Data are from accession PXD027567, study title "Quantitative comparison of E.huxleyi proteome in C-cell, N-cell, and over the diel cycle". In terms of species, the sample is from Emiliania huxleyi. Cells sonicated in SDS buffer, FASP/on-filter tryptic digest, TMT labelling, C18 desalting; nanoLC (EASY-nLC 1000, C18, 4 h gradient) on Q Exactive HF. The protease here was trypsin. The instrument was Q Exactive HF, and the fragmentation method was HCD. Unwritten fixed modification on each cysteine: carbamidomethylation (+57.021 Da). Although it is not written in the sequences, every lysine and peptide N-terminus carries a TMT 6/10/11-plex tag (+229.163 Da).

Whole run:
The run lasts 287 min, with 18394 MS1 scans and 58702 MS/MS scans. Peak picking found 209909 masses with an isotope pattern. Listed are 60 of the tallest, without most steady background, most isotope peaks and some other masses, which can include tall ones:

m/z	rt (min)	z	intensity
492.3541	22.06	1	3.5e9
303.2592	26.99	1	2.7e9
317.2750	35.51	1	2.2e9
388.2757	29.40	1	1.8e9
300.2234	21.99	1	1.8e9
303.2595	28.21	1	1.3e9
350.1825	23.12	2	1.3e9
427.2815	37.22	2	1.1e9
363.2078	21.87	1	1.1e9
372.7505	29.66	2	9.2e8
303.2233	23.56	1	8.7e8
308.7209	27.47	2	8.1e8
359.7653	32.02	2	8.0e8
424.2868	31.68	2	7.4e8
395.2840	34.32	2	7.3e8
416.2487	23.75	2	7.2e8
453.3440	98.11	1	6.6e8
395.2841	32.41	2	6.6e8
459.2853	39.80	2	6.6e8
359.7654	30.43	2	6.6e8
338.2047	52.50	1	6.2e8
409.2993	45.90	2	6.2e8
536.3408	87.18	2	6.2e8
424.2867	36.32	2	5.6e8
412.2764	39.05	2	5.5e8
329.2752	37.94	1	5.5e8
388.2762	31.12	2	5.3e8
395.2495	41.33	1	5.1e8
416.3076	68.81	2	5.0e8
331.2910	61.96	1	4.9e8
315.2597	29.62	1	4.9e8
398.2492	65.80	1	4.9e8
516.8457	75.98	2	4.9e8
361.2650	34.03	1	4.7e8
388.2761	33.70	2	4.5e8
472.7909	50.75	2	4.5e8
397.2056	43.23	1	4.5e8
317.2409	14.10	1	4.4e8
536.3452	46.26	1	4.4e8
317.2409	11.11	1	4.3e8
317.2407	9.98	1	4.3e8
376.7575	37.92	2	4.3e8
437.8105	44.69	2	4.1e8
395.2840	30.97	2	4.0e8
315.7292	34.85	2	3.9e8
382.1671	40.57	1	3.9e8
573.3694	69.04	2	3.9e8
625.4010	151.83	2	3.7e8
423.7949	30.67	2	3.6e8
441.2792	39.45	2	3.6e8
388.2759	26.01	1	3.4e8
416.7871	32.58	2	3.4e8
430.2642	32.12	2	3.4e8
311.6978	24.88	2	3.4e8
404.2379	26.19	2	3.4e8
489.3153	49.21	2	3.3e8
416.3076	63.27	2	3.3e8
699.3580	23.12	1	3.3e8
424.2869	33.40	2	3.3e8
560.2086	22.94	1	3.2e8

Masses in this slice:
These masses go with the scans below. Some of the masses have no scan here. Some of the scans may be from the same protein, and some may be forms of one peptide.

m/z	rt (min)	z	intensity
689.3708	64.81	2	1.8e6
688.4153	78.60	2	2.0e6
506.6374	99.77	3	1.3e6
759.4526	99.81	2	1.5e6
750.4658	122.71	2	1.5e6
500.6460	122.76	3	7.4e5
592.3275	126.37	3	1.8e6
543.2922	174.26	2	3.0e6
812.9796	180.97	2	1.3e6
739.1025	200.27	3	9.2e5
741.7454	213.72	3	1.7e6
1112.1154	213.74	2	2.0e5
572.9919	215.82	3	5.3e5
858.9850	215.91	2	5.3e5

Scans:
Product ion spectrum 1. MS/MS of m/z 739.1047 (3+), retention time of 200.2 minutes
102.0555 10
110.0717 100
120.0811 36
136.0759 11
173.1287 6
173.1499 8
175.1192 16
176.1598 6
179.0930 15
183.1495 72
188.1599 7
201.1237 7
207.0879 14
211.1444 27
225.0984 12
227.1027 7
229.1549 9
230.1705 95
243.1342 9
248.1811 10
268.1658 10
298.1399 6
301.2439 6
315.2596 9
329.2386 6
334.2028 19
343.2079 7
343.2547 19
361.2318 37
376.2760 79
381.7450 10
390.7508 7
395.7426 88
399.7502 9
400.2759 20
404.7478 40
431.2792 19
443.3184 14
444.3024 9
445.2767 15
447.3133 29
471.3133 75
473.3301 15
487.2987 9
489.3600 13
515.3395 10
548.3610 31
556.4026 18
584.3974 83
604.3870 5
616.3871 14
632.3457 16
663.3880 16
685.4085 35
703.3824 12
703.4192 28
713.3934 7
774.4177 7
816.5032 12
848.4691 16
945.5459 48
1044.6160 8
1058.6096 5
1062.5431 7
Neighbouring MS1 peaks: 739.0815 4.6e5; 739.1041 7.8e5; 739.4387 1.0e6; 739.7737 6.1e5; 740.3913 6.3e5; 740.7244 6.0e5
Fragment matches: 102.0555 E immonium; 230.1705 intact tag; 268.1658 internal PLG; 315.2596 a1; 343.2547 b1; 376.2760 y1; 444.3024 b2; 447.3133 y2; 515.3395 b3; 548.3610 y3; 616.3871 b4; 663.3880 y4; 685.4085 b5-H2O; 703.4192 b5; 774.4177 y5-NH3; 816.5032 b6; 848.4691 y6; 945.5459 b7; 1044.6160 b8; 1058.6096 y8
Best hit: LTATSLEVIPLGQDTAK
Match probability: 99%
Not ruled out: nothing close
From: Vesicle-fusing ATPase (EMIHUDRAFT_452918, R1BGU5)

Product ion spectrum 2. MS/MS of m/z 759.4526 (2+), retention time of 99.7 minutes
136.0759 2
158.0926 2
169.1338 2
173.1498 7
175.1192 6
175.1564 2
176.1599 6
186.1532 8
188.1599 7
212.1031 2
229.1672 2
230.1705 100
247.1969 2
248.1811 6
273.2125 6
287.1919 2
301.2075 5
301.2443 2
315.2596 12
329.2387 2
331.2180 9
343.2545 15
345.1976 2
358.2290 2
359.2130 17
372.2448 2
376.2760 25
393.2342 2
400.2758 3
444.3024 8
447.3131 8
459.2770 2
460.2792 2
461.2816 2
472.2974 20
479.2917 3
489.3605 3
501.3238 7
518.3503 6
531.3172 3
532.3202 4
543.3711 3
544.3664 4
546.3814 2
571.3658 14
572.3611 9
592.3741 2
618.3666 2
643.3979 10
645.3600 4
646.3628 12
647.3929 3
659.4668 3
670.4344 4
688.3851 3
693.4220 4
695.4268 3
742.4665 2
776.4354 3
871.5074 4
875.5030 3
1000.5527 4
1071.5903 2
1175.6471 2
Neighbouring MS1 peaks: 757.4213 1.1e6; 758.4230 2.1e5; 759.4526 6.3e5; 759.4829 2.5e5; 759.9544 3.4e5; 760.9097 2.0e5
Fragment matches: 230.1705 intact tag; 315.2596 a1; 343.2545 b1; 376.2760 y1; 444.3024 b2; 447.3131 y2; 501.3238 b3; 518.3503 y3; 544.3664 a4; 572.3611 b4; 643.3979 b5; 647.3929 y4; 742.4665 b6; 776.4354 y5; 871.5074 b7; 875.5030 y6; 1000.5527 b8; 1071.5903 b9; 1175.6471 y10
Best hit: LTGAAVEEAAK
Match probability: 99%
Not ruled out: nothing close
From: Vesicle-fusing ATPase (EMIHUDRAFT_452918, R1BGU5)

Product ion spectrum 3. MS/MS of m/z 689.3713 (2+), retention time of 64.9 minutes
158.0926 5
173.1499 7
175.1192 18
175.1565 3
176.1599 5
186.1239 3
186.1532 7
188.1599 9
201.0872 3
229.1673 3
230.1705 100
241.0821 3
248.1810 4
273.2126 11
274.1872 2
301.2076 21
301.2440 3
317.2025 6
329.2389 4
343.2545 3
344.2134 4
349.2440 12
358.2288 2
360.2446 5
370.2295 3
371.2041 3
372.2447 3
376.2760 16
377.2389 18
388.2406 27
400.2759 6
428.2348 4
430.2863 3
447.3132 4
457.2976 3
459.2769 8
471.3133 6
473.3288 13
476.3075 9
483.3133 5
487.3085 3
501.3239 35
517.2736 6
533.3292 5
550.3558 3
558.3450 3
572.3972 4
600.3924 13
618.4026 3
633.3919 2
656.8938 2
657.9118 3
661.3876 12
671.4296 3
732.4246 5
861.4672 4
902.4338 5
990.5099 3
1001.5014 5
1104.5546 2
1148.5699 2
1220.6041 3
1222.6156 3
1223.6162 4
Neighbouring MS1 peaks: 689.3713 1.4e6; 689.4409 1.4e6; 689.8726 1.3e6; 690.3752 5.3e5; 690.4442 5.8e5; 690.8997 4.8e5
Fragment matches: 158.0926 y1-NH3; 175.1192 y1; 230.1705 intact tag; 274.1872 y2; 349.2440 a1; 371.2041 y3-NH3; 377.2389 b1; 476.3075 b2; 517.2736 y4; 533.3292 b3; 633.3919 a4; 661.3876 b4; 732.4246 b5; 861.4672 b6; 902.4338 y8; 990.5099 b7; 1001.5014 y9; 1104.5546 b8
Best hit: FVGQAEENVR
Match probability: 99%
Not ruled out: nothing close
From: Vesicle-fusing ATPase (EMIHUDRAFT_452918, R1BGU5)

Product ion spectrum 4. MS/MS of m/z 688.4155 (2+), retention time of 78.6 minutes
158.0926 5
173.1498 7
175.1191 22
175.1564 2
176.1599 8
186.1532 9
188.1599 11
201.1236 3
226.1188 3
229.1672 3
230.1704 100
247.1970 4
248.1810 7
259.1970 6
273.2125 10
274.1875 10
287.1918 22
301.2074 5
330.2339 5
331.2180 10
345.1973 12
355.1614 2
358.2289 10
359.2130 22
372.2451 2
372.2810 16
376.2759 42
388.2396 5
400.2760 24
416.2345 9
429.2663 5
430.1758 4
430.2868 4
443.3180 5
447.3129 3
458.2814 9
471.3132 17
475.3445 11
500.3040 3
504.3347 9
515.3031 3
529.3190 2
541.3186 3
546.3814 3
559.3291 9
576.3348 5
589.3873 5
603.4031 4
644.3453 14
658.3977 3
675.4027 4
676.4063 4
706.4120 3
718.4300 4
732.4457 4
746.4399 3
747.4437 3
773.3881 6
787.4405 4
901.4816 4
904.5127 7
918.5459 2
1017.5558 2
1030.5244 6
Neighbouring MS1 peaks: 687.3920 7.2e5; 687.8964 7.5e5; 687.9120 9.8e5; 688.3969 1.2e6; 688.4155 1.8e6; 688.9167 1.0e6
Fragment matches: 230.1704 intact tag; 331.2180 a1; 359.2130 b1; 376.2759 y1; 430.2868 a2; 458.2814 b2; 475.3445 y2; 500.3040 y7-H2O 2+; 541.3186 b3-H2O; 559.3291 b3; 589.3873 y3; 658.3977 b4; 718.4300 y4; 787.4405 b5; 901.4816 b6; 918.5459 y6
Best hit: EVTVENVK
Match probability: 99%
Not ruled out: nothing close
From: Vesicle-fusing ATPase (EMIHUDRAFT_452918, R1BGU5)

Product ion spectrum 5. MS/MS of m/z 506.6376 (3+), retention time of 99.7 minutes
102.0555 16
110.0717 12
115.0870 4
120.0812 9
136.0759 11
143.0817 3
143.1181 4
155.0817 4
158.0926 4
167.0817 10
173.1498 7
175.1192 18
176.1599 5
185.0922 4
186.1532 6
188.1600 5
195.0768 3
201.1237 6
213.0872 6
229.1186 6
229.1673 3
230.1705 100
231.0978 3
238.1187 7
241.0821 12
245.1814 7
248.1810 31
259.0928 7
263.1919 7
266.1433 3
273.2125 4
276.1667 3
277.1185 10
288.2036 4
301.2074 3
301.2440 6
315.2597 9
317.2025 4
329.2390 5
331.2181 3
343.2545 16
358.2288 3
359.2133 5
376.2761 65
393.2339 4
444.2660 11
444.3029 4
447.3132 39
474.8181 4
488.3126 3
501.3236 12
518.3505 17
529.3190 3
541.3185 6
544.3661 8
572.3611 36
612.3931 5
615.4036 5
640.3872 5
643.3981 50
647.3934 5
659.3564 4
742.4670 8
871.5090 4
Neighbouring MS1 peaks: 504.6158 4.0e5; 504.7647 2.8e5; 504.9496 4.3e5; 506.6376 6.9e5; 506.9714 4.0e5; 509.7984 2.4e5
Same neutral mass as scan 2, in a different charge state and at about the same time. Shared peaks include scan 2's b4, b5, b6, b7, y1, y2, y3 and y4.
Fragment matches: 102.0555 E immonium; 230.1705 intact tag; 315.2597 a1; 343.2545 b1; 376.2761 y1; 444.3029 b2; 447.3132 y2; 501.3236 b3; 518.3505 y3; 544.3661 a4; 572.3611 b4; 615.4036 a5; 643.3981 b5; 647.3934 y4; 742.4670 b6; 871.5090 b7
Best hit: LTGAAVEEAAK
Match probability: 99%
Not ruled out: nothing close
From: Vesicle-fusing ATPase (EMIHUDRAFT_452918, R1BGU5)

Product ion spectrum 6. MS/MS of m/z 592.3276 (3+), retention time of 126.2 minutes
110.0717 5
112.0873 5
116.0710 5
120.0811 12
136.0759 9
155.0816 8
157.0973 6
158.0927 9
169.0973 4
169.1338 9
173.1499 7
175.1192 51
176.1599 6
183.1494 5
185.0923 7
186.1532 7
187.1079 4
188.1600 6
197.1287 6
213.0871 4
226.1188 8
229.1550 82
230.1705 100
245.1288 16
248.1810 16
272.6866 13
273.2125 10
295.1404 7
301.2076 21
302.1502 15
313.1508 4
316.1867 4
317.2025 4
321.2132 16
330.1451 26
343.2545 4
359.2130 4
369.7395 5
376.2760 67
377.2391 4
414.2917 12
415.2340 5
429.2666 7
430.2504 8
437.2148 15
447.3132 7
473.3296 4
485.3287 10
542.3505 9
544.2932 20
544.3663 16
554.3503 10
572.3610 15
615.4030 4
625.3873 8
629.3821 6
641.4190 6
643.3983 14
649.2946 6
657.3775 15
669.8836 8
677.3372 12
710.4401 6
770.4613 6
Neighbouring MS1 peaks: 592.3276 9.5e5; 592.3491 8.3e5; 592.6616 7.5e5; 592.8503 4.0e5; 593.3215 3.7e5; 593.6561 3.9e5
Fragment matches: 112.0873 R-NH3 immonium; 120.0811 F immonium; 158.0927 y1-NH3; 175.1192 y1; 230.1705 intact tag; 273.2125 a1; 301.2076 b1; 430.2504 b2; 437.2148 y3; 544.2932 b3; 629.3821 a4; 649.2946 y5; 657.3775 b4; 669.8836 b10 2+; 770.4613 b5
Best hit: AENLLVTRPDFDR
Match probability: 95%
Not ruled out: nothing close
From: Vesicle-fusing ATPase (EMIHUDRAFT_452918, R1BGU5)

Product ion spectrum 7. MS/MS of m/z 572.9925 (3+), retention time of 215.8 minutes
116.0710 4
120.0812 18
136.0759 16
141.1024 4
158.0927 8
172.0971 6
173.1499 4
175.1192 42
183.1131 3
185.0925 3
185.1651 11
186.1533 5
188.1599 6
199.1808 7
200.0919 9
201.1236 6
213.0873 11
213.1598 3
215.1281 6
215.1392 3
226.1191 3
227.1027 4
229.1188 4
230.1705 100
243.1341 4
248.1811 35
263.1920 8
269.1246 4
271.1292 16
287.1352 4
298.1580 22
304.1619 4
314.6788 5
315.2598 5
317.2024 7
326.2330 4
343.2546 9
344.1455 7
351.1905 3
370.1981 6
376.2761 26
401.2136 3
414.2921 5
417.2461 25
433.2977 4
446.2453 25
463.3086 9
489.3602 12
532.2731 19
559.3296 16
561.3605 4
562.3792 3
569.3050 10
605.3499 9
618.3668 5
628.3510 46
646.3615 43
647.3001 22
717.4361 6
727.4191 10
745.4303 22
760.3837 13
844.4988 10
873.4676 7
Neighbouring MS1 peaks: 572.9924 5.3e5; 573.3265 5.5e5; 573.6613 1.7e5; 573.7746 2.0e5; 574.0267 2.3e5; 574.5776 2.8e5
Fragment matches: 158.0927 y1-NH3; 175.1192 y1; 183.1131 internal LS-H2O; 185.1651 internal VI-CO; 201.1236 internal LS; 213.1598 internal VI; 215.1392 internal EL-CO; 229.1188 internal LD; 230.1705 intact tag; 243.1341 internal EL; 287.1352 y2-NH3; 304.1619 y2; 317.2024 b1; 344.1455 internal LDD; 417.2461 y3; 446.2453 b2; 532.2731 y4; 559.3296 b3; 618.3668 a4; 628.3510 b4-H2O; 646.3615 b4; 647.3001 y5; 717.4361 a5; 727.4191 b5-H2O; 745.4303 b5; 760.3837 y6; 844.4988 b6; 873.4676 y7
Best hit: SELSVVILDDLER
Match probability: 99%
Not ruled out: nothing close
From: Vesicle-fusing ATPase (EMIHUDRAFT_452918, R1BGU5)

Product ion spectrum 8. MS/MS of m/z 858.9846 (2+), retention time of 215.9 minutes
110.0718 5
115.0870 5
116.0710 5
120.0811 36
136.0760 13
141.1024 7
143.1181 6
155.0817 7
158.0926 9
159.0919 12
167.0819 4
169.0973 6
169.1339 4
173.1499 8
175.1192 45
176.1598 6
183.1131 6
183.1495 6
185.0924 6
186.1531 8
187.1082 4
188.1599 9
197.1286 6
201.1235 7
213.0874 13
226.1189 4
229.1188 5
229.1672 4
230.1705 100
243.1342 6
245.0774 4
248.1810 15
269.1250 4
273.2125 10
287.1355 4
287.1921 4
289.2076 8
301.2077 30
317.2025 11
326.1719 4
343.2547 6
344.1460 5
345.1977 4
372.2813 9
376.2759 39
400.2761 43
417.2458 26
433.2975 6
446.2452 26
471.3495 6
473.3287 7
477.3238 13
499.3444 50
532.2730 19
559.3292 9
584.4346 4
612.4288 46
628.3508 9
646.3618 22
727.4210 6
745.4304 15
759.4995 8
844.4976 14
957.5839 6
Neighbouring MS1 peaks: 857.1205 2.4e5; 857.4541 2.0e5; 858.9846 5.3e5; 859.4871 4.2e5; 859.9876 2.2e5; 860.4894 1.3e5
The same neutral mass as scan 7, at another charge and at about the same time. Recurring here: that scan's b2, b3, b4, b5, b6, y1, y3 and y4.
Fragment matches: 158.0926 y1-NH3; 175.1192 y1; 230.1705 intact tag; 287.1355 y2-NH3; 289.2076 a1; 317.2025 b1; 344.1460 internal LDD; 417.2458 y3; 446.2452 b2; 532.2730 y4; 559.3292 b3; 628.3508 b4-H2O; 646.3618 b4; 727.4210 b5-H2O; 745.4304 b5; 844.4976 b6; 957.5839 b7
Best hit: SELSVVILDDLER
Match probability: 99%
Not ruled out: nothing close
From: Vesicle-fusing ATPase (EMIHUDRAFT_452918, R1BGU5)

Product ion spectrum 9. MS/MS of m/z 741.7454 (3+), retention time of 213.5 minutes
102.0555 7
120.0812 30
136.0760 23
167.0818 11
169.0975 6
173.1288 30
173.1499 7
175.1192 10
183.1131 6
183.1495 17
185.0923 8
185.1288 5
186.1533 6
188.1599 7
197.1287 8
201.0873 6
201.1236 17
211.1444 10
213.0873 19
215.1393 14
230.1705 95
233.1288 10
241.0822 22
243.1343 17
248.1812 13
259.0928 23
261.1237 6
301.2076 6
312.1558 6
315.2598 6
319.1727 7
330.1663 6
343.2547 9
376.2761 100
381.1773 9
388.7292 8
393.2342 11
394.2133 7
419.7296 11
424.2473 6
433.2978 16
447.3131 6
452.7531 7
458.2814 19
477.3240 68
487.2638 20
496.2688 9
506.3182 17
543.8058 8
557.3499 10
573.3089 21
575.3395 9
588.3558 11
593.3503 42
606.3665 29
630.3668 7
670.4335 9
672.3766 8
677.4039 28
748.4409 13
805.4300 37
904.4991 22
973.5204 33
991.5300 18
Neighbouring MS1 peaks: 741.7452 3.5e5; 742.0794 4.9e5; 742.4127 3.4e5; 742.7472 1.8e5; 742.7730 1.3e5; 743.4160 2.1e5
Fragment matches: 102.0555 E immonium; 136.0760 Y immonium; 167.0818 internal SP-H2O; 173.1288 internal LS-CO; 183.1131 internal LS-H2O; 185.0923 internal SP; 185.1288 internal LA; 201.0873 internal AE; 201.1236 internal LS; 213.0873 internal PD; 215.1393 internal LE-CO; 230.1705 intact tag; 241.0822 internal EE-H2O; 243.1343 internal LE; 259.0928 internal EE; 312.1558 internal PDV; 330.1663 internal SLE; 376.2761 y1; 393.2342 b1; 477.3240 y2; 506.3182 b2; 573.3089 y14 3+; 575.3395 b3-H2O; 588.3558 y3-H2O; 593.3503 b3; 606.3665 y3; 677.4039 y4; 748.4409 y5; 805.4300 b5; 904.4991 b6; 973.5204 b7-H2O; 991.5300 b7
Best hit: YLSPDVSLEELAAETK
Match probability: 99%
Not ruled out: nothing close
From: Vesicle-fusing ATPase (EMIHUDRAFT_452918, R1BGU5)

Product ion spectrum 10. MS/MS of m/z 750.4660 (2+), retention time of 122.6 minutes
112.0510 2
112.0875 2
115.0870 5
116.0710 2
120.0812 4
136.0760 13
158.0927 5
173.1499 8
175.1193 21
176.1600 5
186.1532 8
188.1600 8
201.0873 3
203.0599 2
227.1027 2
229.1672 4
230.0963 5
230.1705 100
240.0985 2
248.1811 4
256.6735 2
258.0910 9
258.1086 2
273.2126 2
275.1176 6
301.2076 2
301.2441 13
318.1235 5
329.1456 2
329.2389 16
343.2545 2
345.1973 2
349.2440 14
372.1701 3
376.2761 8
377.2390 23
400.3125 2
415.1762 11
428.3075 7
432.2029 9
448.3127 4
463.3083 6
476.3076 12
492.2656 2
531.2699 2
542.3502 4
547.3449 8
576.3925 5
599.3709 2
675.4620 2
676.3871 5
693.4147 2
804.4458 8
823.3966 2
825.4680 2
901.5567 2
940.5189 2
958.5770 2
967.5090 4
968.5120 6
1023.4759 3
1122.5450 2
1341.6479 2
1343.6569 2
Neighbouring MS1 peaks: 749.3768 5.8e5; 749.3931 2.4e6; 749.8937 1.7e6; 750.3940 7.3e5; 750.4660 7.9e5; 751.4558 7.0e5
Fragment matches: 230.1705 intact tag; 301.2441 a1; 329.2389 b1; 376.2761 y1; 400.3125 a2; 428.3075 b2; 463.3083 y2; 542.3502 b3; 576.3925 y3; 599.3709 b4; 675.4620 y4; 825.4680 b6; 901.5567 y6; 958.5770 y7
Best hit: VVNGPEVLSK
Match probability: 99%
Not ruled out: nothing close
From: Vesicle-fusing ATPase (EMIHUDRAFT_452918, R1BGU5)
Another precursor seems to contribute: FVAEQYVPCR, charge 2, m/z 749.39; its peaks: 175.1193 y1; 432.2029 y3; 476.3076 b2; 531.2699 y4; 547.3449 b3; 676.3871 b4; 804.4458 b5; 967.5090 b6

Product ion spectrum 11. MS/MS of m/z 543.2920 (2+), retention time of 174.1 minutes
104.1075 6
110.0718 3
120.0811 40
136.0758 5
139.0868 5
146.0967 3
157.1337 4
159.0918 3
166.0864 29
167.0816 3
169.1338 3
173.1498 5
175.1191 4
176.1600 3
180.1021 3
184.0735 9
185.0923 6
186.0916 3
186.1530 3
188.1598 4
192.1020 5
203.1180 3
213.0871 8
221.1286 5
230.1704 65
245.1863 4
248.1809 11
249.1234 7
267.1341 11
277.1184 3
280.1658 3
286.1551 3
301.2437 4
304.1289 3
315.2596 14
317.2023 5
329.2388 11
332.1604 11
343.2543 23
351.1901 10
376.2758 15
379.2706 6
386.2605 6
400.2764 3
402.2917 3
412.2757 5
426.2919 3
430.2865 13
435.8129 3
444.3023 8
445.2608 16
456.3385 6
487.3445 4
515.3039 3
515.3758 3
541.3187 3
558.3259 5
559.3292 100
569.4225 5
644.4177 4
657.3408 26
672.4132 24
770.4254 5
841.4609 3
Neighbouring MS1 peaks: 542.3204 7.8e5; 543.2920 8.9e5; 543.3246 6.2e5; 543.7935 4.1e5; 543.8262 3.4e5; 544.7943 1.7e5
Fragment matches: no assignments
Best hit: not identified

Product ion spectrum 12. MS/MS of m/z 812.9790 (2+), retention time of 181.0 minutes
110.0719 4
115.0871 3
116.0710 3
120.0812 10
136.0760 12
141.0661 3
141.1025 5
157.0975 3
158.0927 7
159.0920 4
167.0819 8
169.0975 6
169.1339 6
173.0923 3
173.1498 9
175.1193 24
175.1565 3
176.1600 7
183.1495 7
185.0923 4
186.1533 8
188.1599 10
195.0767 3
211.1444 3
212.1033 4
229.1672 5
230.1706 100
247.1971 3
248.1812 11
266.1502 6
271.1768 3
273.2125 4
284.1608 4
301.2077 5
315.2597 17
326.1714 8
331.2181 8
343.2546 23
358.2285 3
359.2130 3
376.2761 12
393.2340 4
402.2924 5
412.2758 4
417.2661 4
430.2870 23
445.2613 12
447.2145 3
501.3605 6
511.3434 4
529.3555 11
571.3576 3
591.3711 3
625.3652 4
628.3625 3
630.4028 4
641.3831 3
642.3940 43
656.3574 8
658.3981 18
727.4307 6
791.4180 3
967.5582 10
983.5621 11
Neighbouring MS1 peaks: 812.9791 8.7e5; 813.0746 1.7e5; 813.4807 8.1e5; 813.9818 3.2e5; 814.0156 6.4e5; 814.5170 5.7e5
Fragment matches: 158.0927 y1-NH3; 175.1193 y1; 230.1706 intact tag; 266.1502 internal PSV-H2O; 271.1768 y2-NH3; 284.1608 internal PSV; 315.2597 a1; 326.1714 internal VEP; 343.2546 b1; 402.2924 a2; 412.2758 b2-H2O; 430.2870 b2; 501.3605 a3; 511.3434 b3-H2O; 529.3555 b3; 571.3576 y5; 625.3652 y6-NH3; 630.4028 a4; 642.3940 y6; 658.3981 b4; 967.5582 y9; 983.5621 b7
Best hit: LSVEPLDAPSVLR
Match probability: 99%
Not ruled out: nothing close
From: Vesicle-fusing ATPase (EMIHUDRAFT_452918, R1BGU5)

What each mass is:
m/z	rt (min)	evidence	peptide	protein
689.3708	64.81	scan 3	FVGQAEENVR	Vesicle-fusing ATPase (R1BGU5)
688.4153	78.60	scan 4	EVTVENVK	Vesicle-fusing ATPase (R1BGU5)
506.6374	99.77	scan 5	LTGAAVEEAAK	Vesicle-fusing ATPase (R1BGU5)
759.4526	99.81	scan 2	LTGAAVEEAAK	Vesicle-fusing ATPase (R1BGU5)
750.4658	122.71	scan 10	VVNGPEVLSK	Vesicle-fusing ATPase (R1BGU5)
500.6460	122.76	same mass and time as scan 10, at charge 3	VVNGPEVLSK	Vesicle-fusing ATPase (R1BGU5)
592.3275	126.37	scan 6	AENLLVTRPDFDR	Vesicle-fusing ATPase (R1BGU5)
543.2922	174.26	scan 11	unknown	-
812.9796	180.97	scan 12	LSVEPLDAPSVLR	Vesicle-fusing ATPase (R1BGU5)
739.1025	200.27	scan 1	LTATSLEVIPLGQDTAK	Vesicle-fusing ATPase (R1BGU5)
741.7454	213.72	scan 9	YLSPDVSLEELAAETK	Vesicle-fusing ATPase (R1BGU5)
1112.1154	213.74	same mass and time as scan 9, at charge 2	YLSPDVSLEELAAETK	Vesicle-fusing ATPase (R1BGU5)
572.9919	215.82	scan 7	SELSVVILDDLER	Vesicle-fusing ATPase (R1BGU5)
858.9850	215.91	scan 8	SELSVVILDDLER	Vesicle-fusing ATPase (R1BGU5)

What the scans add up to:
- Scans 1, 2, 3, 4, 5, 6, 7, 8, 9, 10 and 12: 9 peptides of Vesicle-fusing ATPase (EMIHUDRAFT_452918, R1BGU5). These scans cover residues 146-162, 187-197, 270-289, 405-420, 442-449, 454-466, 565-577 and 627-639 of its 698 residues.